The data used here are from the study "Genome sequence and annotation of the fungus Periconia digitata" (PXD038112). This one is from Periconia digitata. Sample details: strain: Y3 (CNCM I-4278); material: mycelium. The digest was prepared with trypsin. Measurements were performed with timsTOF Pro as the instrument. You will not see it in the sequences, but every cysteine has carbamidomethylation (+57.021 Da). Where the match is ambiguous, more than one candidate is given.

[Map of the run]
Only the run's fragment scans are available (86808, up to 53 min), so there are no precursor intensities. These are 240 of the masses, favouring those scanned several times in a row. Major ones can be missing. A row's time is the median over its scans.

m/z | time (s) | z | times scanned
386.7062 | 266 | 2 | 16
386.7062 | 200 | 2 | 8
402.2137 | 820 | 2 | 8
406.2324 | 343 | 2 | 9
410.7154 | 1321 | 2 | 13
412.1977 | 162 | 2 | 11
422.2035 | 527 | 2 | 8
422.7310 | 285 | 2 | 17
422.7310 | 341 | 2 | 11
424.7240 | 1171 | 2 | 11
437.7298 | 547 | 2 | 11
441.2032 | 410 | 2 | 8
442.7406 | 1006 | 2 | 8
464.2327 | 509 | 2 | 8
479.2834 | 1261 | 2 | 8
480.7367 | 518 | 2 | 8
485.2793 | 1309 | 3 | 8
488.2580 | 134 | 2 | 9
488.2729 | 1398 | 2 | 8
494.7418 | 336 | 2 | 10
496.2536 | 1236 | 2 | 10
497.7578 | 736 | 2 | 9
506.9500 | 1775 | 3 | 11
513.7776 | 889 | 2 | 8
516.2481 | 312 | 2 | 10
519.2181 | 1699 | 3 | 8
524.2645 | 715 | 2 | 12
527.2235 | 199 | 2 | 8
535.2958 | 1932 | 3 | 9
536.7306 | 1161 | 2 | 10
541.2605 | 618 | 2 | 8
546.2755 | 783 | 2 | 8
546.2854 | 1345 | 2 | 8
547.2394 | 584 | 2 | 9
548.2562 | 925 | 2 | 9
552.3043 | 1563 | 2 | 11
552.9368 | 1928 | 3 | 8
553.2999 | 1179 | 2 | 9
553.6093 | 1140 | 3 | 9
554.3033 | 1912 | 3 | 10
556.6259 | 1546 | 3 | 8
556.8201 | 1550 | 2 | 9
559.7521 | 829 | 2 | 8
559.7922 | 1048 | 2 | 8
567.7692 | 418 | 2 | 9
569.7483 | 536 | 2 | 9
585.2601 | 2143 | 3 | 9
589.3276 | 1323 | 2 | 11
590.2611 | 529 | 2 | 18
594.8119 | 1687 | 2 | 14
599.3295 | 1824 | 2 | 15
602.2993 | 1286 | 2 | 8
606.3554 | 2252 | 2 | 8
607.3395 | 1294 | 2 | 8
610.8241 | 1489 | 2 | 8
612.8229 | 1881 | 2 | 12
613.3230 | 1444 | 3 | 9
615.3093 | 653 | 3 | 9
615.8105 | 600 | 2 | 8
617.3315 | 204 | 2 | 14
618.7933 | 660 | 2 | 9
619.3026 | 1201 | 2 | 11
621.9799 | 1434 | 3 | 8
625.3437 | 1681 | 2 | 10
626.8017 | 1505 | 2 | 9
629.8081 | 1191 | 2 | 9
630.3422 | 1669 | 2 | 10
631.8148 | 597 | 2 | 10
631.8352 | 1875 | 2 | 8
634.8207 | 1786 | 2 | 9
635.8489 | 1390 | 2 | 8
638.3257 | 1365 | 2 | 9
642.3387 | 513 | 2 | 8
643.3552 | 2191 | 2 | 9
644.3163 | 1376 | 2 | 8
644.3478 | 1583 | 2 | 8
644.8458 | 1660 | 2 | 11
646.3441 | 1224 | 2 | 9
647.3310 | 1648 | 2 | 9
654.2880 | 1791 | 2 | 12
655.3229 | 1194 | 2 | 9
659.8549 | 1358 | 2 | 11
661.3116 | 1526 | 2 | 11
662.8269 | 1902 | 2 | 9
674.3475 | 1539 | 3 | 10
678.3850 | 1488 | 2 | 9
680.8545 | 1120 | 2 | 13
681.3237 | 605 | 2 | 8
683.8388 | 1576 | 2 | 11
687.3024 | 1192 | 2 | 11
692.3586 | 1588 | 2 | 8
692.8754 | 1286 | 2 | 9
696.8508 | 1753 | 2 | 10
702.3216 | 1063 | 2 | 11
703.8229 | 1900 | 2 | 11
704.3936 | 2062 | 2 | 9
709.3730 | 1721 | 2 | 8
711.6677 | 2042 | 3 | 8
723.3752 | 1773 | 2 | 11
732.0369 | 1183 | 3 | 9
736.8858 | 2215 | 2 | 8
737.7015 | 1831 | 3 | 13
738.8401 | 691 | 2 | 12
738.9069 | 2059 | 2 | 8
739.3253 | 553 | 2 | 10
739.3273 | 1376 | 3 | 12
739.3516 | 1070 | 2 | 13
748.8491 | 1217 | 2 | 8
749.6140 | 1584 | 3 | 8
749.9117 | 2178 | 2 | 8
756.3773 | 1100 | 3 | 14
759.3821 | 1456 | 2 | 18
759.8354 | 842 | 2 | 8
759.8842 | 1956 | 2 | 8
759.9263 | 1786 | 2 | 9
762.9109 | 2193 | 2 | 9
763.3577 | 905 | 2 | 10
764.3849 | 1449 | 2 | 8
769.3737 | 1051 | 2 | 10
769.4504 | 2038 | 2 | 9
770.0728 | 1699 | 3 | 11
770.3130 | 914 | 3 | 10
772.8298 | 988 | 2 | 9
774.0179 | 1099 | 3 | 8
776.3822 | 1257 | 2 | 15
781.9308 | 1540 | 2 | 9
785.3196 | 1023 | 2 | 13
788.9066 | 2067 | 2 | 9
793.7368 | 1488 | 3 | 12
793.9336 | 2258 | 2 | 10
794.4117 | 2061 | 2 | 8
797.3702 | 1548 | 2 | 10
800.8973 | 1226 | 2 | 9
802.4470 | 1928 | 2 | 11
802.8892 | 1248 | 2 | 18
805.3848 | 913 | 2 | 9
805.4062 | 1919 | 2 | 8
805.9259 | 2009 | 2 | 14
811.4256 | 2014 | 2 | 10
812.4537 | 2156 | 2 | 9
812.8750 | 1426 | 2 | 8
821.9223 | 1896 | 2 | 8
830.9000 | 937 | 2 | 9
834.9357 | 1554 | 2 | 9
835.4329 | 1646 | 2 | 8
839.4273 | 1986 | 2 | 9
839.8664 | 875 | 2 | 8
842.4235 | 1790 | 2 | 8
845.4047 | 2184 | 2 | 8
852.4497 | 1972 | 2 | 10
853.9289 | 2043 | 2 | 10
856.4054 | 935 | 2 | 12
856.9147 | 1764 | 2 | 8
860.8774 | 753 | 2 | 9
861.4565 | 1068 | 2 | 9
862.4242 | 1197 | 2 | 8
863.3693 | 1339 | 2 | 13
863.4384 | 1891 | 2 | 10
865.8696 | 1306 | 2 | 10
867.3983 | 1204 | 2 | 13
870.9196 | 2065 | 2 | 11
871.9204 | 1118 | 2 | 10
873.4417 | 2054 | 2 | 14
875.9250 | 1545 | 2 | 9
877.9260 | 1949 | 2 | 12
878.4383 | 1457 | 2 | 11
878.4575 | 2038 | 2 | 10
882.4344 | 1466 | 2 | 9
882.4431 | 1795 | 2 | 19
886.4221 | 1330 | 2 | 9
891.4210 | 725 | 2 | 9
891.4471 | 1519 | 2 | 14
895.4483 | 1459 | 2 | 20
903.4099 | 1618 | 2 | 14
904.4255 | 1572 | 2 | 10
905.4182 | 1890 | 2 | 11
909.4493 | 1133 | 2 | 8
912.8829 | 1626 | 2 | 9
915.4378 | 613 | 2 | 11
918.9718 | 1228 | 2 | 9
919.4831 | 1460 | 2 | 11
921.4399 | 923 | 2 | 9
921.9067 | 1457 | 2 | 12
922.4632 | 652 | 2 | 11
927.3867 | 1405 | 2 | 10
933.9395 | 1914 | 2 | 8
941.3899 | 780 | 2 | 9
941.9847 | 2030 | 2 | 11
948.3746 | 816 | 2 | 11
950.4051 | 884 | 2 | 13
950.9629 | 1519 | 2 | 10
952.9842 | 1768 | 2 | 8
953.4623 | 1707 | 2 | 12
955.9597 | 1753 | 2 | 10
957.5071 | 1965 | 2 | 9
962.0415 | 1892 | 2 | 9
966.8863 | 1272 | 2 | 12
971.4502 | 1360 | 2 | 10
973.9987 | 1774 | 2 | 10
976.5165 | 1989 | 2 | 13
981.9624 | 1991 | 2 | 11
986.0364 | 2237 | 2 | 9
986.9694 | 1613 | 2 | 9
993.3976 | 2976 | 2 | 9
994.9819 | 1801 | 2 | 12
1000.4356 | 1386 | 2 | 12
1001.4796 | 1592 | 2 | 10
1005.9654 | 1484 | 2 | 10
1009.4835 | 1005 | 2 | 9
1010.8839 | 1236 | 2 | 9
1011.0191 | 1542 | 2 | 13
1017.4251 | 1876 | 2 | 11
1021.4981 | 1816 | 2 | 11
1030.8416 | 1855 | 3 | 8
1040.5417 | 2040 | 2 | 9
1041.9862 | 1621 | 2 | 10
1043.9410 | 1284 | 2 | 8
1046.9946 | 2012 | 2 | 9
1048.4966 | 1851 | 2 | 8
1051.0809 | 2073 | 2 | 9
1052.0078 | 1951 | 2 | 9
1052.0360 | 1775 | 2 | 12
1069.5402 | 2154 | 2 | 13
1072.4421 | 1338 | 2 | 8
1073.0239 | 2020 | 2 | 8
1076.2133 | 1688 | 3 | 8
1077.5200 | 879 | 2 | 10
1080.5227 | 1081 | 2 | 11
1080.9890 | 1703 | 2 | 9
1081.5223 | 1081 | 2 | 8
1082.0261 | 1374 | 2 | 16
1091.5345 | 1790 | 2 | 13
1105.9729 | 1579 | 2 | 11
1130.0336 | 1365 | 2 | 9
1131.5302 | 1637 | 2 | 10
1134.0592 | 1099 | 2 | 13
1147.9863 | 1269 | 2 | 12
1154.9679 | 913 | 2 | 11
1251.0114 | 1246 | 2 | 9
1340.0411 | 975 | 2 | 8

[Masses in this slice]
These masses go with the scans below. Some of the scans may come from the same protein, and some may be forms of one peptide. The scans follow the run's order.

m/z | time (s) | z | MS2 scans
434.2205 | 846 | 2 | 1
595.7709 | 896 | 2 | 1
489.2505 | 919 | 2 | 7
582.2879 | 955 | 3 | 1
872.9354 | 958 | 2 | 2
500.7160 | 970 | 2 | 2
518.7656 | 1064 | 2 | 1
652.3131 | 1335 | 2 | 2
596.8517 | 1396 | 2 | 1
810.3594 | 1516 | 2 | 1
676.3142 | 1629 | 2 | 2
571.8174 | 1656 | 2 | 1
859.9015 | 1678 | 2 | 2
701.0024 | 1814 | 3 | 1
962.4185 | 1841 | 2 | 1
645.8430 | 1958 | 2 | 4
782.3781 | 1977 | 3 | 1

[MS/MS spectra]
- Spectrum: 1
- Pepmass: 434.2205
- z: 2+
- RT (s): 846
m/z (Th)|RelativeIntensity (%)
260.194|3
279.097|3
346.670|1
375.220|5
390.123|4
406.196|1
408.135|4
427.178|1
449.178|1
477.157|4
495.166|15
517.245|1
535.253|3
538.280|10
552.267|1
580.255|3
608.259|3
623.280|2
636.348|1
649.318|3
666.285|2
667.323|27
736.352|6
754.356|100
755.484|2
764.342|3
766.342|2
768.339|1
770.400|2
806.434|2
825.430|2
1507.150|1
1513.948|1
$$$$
Ion assignments:
260.19 y2
279.10 internal YD
375.22 y3
390.12 internal EYD-18
408.14 internal EYD
495.17 internal SEYD
538.28 y4
649.32 y5-18
667.32 y5
736.35 y6-18
754.36 y6
Shortlist:
1. ISEYDIK | high, 99%
From: DNA sliding clamp PCNA (PDIGIT_LOCUS5165, A0A9W4U9K1)

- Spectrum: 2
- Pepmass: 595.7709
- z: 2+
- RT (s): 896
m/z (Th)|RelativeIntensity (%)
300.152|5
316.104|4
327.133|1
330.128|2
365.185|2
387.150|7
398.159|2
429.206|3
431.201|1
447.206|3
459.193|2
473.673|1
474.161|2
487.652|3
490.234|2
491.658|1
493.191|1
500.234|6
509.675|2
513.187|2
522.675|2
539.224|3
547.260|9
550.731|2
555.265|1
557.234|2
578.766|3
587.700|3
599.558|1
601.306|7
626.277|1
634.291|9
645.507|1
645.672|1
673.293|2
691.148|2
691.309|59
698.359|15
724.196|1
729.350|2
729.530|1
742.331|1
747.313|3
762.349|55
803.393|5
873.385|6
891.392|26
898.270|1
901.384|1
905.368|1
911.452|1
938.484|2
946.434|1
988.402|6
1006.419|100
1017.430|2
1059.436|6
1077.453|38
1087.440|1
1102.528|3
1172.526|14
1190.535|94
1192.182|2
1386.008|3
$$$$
Ion assignments:
300.15 b3
387.15 internal ADEA
490.23 y3
500.23 b5
539.22 y10^2
547.26 y4
626.28 b7-18
634.29 y5
673.29 y6-18
691.31 y6
762.35 y7
873.39 y8-18
891.39 y8
988.40 y9-18
1006.42 y9
1059.44 y10-18
1077.45 y10
1190.54 p
Shortlist:
1. IADEAGSGWER | high, 99%
From: FAD-binding FR-type domain-containing protein (PDIGIT_LOCUS2295, A0A9W4U6I1)

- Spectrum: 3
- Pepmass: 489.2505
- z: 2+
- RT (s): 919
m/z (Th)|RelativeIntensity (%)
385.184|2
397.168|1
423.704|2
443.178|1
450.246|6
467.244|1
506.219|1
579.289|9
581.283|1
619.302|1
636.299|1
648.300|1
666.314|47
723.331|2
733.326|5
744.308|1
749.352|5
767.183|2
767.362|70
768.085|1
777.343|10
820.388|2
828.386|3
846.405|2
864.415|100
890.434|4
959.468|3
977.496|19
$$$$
Ion assignments:
423.70 y7-18^2
450.25 y3
579.29 y4
648.30 y5-18
666.31 y5
749.35 y6-18
767.36 y6
846.41 y7-18
864.42 y7
977.50 p
Shortlist:
1. LPTSEFQR | high, 99%
From: DNA sliding clamp PCNA (PDIGIT_LOCUS5165, A0A9W4U9K1)

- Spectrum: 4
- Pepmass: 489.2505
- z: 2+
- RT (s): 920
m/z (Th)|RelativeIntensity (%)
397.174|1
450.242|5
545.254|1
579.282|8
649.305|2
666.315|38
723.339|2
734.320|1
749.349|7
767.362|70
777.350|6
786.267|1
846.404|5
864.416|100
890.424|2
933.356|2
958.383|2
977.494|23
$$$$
Same precursor as scan 3 and at about the same time. The peaks in common include scan 3's y3, y4, y5, y6 and y7.
Ion assignments:
450.24 y3
579.28 y4
666.32 y5
749.35 y6-18
767.36 y6
846.40 y7-18
864.42 y7
977.49 p
Shortlist:
1. LPTSEFQR | high, 99%
From: DNA sliding clamp PCNA (PDIGIT_LOCUS5165, A0A9W4U9K1)

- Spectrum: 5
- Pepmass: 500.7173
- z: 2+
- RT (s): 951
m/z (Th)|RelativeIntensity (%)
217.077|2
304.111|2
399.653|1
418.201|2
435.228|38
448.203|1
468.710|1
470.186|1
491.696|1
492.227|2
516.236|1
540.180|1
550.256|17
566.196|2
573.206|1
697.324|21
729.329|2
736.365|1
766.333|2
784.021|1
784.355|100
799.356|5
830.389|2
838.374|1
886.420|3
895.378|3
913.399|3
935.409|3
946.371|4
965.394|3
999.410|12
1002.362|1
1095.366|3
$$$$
Ion assignments:
217.08 b2
304.11 b3
418.20 y3-17
435.23 y3
550.26 y4
697.32 y5
784.36 y6
895.38 y7-18
913.40 y7
Shortlist:
1. SESFDPYR | high, 99%
From: DNA sliding clamp PCNA (PDIGIT_LOCUS5165, A0A9W4U9K1)

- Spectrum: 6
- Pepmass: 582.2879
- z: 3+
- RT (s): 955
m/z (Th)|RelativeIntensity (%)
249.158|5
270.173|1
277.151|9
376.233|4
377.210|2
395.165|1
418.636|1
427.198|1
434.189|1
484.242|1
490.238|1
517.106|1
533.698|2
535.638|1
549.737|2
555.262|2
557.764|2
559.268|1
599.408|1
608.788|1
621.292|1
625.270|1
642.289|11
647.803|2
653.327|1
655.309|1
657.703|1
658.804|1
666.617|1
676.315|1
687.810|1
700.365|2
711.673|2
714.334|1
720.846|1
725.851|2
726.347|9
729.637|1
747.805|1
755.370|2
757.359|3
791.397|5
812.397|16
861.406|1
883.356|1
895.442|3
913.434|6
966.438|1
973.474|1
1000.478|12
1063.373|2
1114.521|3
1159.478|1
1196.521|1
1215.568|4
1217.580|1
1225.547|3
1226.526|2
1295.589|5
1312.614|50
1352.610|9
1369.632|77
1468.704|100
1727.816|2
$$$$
Ion assignments:
249.16 a2
277.15 b2
427.20 y3
490.24 y14^3
555.26 y4
557.76 y10^2
625.27 y5-17
642.29 y5
647.80 y12-18^2
676.32 y13-18^2
725.85 y14-18^2
726.35 y14-17^2
755.37 y6
791.40 y15^2
812.40 y7
895.44 y8-18
913.43 y8
973.47 b10-17
1000.48 y9
1114.52 y10
1215.57 y11
1295.59 y12-17
1312.61 y12
1352.61 y13-17
1369.63 y13
1468.70 y14
Shortlist:
1. YLVGPTNSTGISQHDR | high, 99%
From: FAD-binding FR-type domain-containing protein (PDIGIT_LOCUS2295, A0A9W4U6I1)

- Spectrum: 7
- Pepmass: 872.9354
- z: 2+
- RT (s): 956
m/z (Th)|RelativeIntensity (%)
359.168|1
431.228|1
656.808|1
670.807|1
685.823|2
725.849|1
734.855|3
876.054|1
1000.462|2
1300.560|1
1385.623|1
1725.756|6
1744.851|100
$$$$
Ion assignments:
656.81 y12^2
725.85 y14-18^2
734.86 y14^2
1000.46 y9
1744.85 p
Shortlist:
1. YLVGPTNSTGISQHDR | low, 60%
2. none of these | low, 40%
From: FAD-binding FR-type domain-containing protein (PDIGIT_LOCUS2295, A0A9W4U6I1), if the peptide is right

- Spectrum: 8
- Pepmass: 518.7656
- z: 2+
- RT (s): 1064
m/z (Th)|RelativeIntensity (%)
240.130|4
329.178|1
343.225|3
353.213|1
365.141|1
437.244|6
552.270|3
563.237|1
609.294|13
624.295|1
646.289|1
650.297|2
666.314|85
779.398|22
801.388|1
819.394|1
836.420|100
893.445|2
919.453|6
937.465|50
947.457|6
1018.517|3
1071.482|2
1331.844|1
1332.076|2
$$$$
Ion assignments:
240.13 b3-18
329.18 internal TGLG
353.21 b4-18
437.24 y3
552.27 y4
609.29 y5
666.31 y6
779.40 y7
819.39 y8-17
836.42 y8
919.45 y9-18
937.47 y9
Shortlist:
1. VTGLGGDYVR | high, 99%
From: FAD-binding FR-type domain-containing protein (PDIGIT_LOCUS2295, A0A9W4U6I1)

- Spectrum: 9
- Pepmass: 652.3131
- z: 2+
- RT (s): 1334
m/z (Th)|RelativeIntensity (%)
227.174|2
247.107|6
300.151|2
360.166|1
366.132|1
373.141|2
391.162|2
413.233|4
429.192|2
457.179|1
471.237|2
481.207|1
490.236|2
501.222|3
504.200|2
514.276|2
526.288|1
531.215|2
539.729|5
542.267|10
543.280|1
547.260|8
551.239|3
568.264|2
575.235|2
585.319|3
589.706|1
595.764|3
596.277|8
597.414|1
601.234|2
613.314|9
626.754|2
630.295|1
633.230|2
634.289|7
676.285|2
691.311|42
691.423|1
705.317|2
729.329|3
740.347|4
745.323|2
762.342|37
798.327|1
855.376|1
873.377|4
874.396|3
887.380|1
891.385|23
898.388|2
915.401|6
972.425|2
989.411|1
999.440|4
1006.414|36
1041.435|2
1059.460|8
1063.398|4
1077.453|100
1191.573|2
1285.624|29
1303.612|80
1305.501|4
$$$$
Compared with scan 2, the neutral mass is about 113.08 Da heavier. Recurring here: that scan's y3, y4, y5, y6, y7, y8, y9 and y10. Shifted by that mass, divided by the ion's charge: that scan's b3 to 413.23 (b4 here), b5 to 613.31 (b6 here), y10^2 to 595.76 (y11^2 here).
Ion assignments:
227.17 b2
300.15 internal IAD
413.23 b4
429.19 internal IADE
490.24 y3
547.26 y4
585.32 a6
595.76 y11^2
613.31 b6
634.29 y5
691.31 y6
745.32 y7-17
762.34 y7
873.38 y8-18
891.39 y8
1006.41 y9
1077.45 y10
1303.61 p
Shortlist:
1. LIADEAGSGWER | high, 99%
From: FAD-binding FR-type domain-containing protein (PDIGIT_LOCUS2295, A0A9W4U6I1)

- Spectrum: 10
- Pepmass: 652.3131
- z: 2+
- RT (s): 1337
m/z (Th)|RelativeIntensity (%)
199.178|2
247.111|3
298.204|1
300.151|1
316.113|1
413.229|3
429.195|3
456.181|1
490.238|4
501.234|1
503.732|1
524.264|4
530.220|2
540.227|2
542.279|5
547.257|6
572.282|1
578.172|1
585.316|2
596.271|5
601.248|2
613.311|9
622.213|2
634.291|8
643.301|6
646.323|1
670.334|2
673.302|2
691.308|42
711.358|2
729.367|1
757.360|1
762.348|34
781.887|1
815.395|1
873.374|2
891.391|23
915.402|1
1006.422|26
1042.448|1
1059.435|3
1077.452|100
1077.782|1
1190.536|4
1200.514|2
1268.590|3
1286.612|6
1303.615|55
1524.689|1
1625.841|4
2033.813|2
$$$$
The same precursor as scan 9 and at about the same time. The peaks in common include that scan's y3, y4, y5, y6, y7, y8, y9 and y10.
Ion assignments:
199.18 a2
300.15 internal IAD
316.11 internal ADE
429.20 internal IADE
490.24 y3
524.26 b5-18
530.22 y10-18^2
542.28 b5
547.26 y4
585.32 a6
613.31 b6
634.29 y5
670.33 b7
673.30 y6-18
691.31 y6
762.35 y7
873.37 y8-18
891.39 y8
1006.42 y9
1059.44 y10-18
1077.45 y10
1190.54 y11
1303.62 p
Shortlist:
1. LIADEAGSGWER | high, 99%
From: FAD-binding FR-type domain-containing protein (PDIGIT_LOCUS2295, A0A9W4U6I1)

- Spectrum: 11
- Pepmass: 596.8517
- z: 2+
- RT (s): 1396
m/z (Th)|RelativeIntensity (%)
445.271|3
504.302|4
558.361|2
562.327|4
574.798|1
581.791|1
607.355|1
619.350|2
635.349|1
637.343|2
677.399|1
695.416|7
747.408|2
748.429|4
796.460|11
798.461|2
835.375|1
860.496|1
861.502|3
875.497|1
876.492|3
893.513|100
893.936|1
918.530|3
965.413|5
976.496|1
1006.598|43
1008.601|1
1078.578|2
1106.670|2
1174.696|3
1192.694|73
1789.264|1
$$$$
Ion assignments:
445.27 y4
558.36 y5
562.33 internal PTHLL
607.36 a6
619.35 internal PTHLLG
635.35 b6
695.42 y6
748.43 b7
796.46 y7
861.50 b8
875.50 y8-18
876.49 y8-17
893.51 y8
918.53 b9
1006.60 y9
1192.69 p
Shortlist:
1. SVLPTHLLGQK | high, 99%
From: FAD-binding FR-type domain-containing protein (PDIGIT_LOCUS2295, A0A9W4U6I1)

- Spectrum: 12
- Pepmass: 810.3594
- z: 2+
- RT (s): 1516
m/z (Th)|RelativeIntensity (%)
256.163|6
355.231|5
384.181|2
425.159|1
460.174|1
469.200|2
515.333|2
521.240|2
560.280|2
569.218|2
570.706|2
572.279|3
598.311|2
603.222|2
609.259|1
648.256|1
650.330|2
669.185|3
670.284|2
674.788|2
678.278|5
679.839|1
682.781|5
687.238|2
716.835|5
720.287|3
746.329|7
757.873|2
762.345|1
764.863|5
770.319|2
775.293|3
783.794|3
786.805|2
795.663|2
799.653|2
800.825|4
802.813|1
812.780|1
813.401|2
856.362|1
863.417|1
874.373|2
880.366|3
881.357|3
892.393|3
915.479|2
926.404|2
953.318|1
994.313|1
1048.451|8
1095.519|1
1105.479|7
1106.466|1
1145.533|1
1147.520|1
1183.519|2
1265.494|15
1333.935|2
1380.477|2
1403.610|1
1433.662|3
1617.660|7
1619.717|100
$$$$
Ion assignments:
256.16 b3
355.23 b4
572.28 b6
678.28 y5
682.78 y12^2
880.37 y7
1048.45 y9
1105.48 y10
1265.49 y11
1619.72 p
Shortlist:
1. GVVVCGPAAMCDEVR | fairly high, 85%
2. none of these | very low, 15%
From: FAD-binding FR-type domain-containing protein (PDIGIT_LOCUS2295, A0A9W4U6I1)

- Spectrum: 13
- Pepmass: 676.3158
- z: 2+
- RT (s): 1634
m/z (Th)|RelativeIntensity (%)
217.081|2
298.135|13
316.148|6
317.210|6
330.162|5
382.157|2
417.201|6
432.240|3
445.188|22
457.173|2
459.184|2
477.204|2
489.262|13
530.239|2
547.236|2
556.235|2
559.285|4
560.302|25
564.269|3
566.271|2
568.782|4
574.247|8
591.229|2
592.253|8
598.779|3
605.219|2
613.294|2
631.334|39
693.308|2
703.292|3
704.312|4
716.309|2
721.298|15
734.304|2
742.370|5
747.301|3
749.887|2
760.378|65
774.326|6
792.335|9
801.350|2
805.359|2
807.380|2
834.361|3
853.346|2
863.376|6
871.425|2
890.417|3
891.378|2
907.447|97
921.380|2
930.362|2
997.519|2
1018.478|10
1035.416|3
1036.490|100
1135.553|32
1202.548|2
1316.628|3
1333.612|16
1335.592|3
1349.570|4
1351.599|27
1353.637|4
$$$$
Ion assignments:
217.08 b2
298.14 b3-18
316.15 b3
317.21 y3
330.16 internal TVE
432.24 y4
445.19 b4
489.26 y5
559.29 y11-18^2
560.30 y6
574.25 b5-18
592.25 b5
631.33 y7
693.31 a6
703.29 b6-18
721.30 b6
742.37 y8-18
760.38 y8
774.33 b7-18
792.34 b7
863.38 b8
890.42 y9-17
907.45 y9
1018.48 y10-18
1035.42 b10
1036.49 y10
1135.55 y11
Shortlist:
1. DTVEFEAAGDIGK | high, 99%
From: DNA sliding clamp PCNA (PDIGIT_LOCUS5165, A0A9W4U9K1)

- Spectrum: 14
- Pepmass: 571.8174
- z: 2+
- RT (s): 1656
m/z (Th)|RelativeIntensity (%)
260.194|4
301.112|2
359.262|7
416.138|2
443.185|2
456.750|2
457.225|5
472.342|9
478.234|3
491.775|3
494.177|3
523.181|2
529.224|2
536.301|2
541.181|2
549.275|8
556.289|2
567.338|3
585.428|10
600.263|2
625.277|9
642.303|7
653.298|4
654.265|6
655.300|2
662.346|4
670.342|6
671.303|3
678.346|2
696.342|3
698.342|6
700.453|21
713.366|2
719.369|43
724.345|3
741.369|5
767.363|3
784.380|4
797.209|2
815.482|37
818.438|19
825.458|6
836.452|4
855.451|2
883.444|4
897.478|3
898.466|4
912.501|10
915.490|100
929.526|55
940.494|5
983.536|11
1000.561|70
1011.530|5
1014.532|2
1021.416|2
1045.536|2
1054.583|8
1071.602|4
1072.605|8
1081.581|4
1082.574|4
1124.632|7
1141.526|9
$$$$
Ion assignments:
260.19 y2
301.11 internal AND
359.26 y3
416.14 internal ANDD
443.19 b5
456.75 y8-17^2
457.23 internal DDLL
472.34 y4
491.78 y9-18^2
536.30 y10^2
541.18 b6-17
585.43 y5
654.27 b7-17
671.30 b7
700.45 y6
784.38 b8
815.48 y7
855.45 a9
883.44 b9
912.50 y8-17
929.53 y8
983.54 y9-17
1000.56 y9
1054.58 y10-17
1071.60 y10
Shortlist:
1. AAANDDLLVIK | high, 99%
From: DNA sliding clamp PCNA (PDIGIT_LOCUS5165, A0A9W4U9K1)

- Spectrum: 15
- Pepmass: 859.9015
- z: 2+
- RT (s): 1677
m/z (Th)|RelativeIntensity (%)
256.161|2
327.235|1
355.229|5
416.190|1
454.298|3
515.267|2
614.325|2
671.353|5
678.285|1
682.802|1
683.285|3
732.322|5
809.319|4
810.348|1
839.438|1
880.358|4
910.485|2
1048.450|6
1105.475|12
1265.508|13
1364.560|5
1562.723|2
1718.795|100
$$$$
Against scan 12, the neutral mass is about 99.08 Da heavier. The peaks in common include that scan's y5, y7, y9, y10 and y11. Moved by the same mass, divided by the ion's charge: scan 12's b6 to 671.35 (b7 here), y12^2 to 732.32 (y13^2 here).
Ion assignments:
256.16 b3
327.24 a4
355.23 b4
454.30 b5
614.33 b6
671.35 b7
678.29 y5
682.80 y12^2
732.32 y13^2
809.32 y6
839.44 b9
880.36 y7
910.49 b10
1048.45 y9
1105.48 y10
1265.51 y11
1364.56 y12
1562.72 y14
1718.80 p
Shortlist:
1. VGVVVCGPAAMCDEVR | high, 99%
From: FAD-binding FR-type domain-containing protein (PDIGIT_LOCUS2295, A0A9W4U6I1)

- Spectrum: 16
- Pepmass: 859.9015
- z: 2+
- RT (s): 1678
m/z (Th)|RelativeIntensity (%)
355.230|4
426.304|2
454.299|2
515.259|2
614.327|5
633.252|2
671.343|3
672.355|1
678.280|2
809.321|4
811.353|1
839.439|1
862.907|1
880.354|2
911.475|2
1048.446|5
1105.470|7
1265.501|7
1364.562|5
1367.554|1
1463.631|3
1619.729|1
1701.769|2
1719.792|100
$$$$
The same precursor as scan 15 and at about the same time. Shared peaks include that scan's b9, y5, y6, y7, y9, y10, y11 and y12.
Ion assignments:
355.23 b4
426.30 a5
454.30 b5
614.33 b6
633.25 y11^2
671.34 b7
678.28 y5
809.32 y6
839.44 b9
880.35 y7
1048.45 y9
1105.47 y10
1265.50 y11
1364.56 y12
1463.63 y13
1619.73 y15
Shortlist:
1. VGVVVCGPAAMCDEVR | high, 99%
From: FAD-binding FR-type domain-containing protein (PDIGIT_LOCUS2295, A0A9W4U6I1)

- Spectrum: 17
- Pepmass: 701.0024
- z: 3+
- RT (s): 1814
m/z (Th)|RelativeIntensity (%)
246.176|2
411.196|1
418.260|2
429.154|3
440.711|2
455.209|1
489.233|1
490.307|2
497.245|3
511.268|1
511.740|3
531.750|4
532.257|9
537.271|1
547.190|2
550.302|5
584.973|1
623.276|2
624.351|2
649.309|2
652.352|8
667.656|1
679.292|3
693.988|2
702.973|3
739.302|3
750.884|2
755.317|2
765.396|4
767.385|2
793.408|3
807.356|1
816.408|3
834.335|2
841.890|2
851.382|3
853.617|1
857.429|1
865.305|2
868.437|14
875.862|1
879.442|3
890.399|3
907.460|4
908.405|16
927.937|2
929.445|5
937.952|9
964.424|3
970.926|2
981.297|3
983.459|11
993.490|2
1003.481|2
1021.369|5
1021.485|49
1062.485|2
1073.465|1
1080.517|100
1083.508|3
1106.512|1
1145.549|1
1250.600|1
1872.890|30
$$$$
Ion assignments:
246.18 y2
418.26 y4
531.75 y10-18^2
532.26 y10-17^2
652.35 y6
750.88 y14^2
767.39 y7
851.38 b7
868.44 y8
879.44 y16^2
890.40 b8-18
908.41 b8
927.94 y17-18^2
983.46 y9
993.49 y18^2
1003.48 b9-18
1021.49 b9
1080.52 y10
1250.60 y12
1872.89 y17
Shortlist:
1. DIDQEHLGIPDTDYAATVK | high, 99%
From: DNA sliding clamp PCNA (PDIGIT_LOCUS5165, A0A9W4U9K1)

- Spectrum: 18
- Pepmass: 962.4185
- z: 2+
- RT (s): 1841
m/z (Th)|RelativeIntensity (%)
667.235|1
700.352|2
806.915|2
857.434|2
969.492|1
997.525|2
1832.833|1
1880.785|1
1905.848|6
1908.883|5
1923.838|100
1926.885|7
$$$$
Ion assignments:
667.24 b5
700.35 y6
997.53 y9
1923.84 p
Shortlist:
1. CLYDDMEPSLHSLTDK | low, 60%
2. none of these | low, 40%
From: FAD-binding FR-type domain-containing protein (PDIGIT_LOCUS2295, A0A9W4U6I1), if the peptide is right

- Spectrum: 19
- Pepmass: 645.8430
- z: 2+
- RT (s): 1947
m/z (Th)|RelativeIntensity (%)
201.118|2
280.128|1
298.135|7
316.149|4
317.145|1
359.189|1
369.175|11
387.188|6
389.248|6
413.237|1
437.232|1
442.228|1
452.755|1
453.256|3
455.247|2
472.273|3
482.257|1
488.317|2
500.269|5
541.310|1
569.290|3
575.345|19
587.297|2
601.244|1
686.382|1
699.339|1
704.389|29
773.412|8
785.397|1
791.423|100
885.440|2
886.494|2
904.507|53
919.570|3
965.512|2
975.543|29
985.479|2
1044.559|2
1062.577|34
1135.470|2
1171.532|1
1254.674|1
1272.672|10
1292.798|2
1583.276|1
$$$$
Ion assignments:
298.14 b3-18
316.15 b3
359.19 a4
369.18 b4-18
387.19 b4
389.25 y3
452.76 y8^2
472.27 a5
482.26 b5-18
488.32 y4
500.27 b5
569.29 b6-18
575.35 y5
587.30 b6
686.38 y6-18
704.39 y6
773.41 y7-18
791.42 y7
886.49 y8-18
904.51 y8
975.54 y9
985.48 b10-18
1044.56 y10-18
1062.58 y10
Shortlist:
1. DLSALSESVTIR | high, 99%
From: DNA sliding clamp PCNA (PDIGIT_LOCUS5165, A0A9W4U9K1)

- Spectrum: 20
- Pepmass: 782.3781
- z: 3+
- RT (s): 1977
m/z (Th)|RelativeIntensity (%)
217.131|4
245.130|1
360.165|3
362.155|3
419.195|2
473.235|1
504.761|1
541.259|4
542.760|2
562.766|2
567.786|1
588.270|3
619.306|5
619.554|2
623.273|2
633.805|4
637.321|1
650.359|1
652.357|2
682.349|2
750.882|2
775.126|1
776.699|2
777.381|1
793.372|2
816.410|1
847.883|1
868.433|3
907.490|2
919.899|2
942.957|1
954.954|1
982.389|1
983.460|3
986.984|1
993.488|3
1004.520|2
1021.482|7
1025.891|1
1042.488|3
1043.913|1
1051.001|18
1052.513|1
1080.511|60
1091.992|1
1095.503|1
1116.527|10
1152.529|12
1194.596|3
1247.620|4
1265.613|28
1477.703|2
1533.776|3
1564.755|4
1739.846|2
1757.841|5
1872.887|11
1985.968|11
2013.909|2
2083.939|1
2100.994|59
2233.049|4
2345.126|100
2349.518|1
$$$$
Compared with scan 17, this peptide measures about 244.13 Da heavier. Shared peaks include scan 17's y6, y8, y9, y10, y14^2, y17 and y18^2. Moved by the same mass: that scan's b7 to 1095.50 (b9 here), b8 to 1152.53 (b10 here), b9 to 1265.61 (b11 here).
Ion assignments:
245.13 b2
473.24 b4
588.27 b5
652.36 y6
682.35 y13^2
750.88 y14^2
776.70 p-17^3
868.43 y8
919.90 b16-18^2
983.46 y9
993.49 y18^2
1042.49 y19-17^2
1051.00 y19^2
1080.51 y10
1095.50 b9
1116.53 y20^2
1152.53 b10
1265.61 b11
1477.70 b13
1739.85 y16-18
1757.84 y16
1872.89 y17
1985.97 y18
2100.99 y19
2345.13 p
Shortlist:
1. LMDIDQEHLGIPDTDYAATVK | high, 99%
From: DNA sliding clamp PCNA (PDIGIT_LOCUS5165, A0A9W4U9K1)

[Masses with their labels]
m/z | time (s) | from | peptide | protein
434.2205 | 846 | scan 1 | ISEYDIK | DNA sliding clamp PCNA (A0A9W4U9K1)
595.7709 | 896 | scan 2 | IADEAGSGWER | FAD-binding FR-type domain-containing protein (A0A9W4U6I1)
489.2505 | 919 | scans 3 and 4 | LPTSEFQR | DNA sliding clamp PCNA (A0A9W4U9K1)
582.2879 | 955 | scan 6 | YLVGPTNSTGISQHDR | FAD-binding FR-type domain-containing protein (A0A9W4U6I1)
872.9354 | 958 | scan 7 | YLVGPTNSTGISQHDR (uncertain) | FAD-binding FR-type domain-containing protein (A0A9W4U6I1), if the peptide is right
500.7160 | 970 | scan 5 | SESFDPYR | DNA sliding clamp PCNA (A0A9W4U9K1)
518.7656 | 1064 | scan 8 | VTGLGGDYVR | FAD-binding FR-type domain-containing protein (A0A9W4U6I1)
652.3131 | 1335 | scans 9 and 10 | LIADEAGSGWER | FAD-binding FR-type domain-containing protein (A0A9W4U6I1)
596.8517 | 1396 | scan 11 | SVLPTHLLGQK | FAD-binding FR-type domain-containing protein (A0A9W4U6I1)
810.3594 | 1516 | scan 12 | GVVVCGPAAMCDEVR | FAD-binding FR-type domain-containing protein (A0A9W4U6I1)
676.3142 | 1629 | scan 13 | DTVEFEAAGDIGK | DNA sliding clamp PCNA (A0A9W4U9K1)
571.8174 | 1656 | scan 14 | AAANDDLLVIK | DNA sliding clamp PCNA (A0A9W4U9K1)
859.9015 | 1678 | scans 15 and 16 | VGVVVCGPAAMCDEVR | FAD-binding FR-type domain-containing protein (A0A9W4U6I1)
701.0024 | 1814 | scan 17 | DIDQEHLGIPDTDYAATVK | DNA sliding clamp PCNA (A0A9W4U9K1)
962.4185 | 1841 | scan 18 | CLYDDMEPSLHSLTDK (uncertain) | FAD-binding FR-type domain-containing protein (A0A9W4U6I1), if the peptide is right
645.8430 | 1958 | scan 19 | DLSALSESVTIR | DNA sliding clamp PCNA (A0A9W4U9K1)
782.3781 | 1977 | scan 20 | LMDIDQEHLGIPDTDYAATVK | DNA sliding clamp PCNA (A0A9W4U9K1)

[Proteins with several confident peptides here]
- Scans 1, 3, 4, 5, 13, 14, 17, 19 and 20: 8 peptides of DNA sliding clamp PCNA (PDIGIT_LOCUS5165, A0A9W4U9K1). These scans cover residues 44-51, 71-81, 101-136, 140-151 and 155-167 of its 249 residues.
- Scans 2, 6, 8, 9, 10, 11, 12, 15 and 16: 7 peptides of FAD-binding FR-type domain-containing protein (PDIGIT_LOCUS2295, A0A9W4U6I1). These scans cover residues 98-107, 142-168 and 301-328 of its 351 residues. Scans 7 and 18 may belong here too.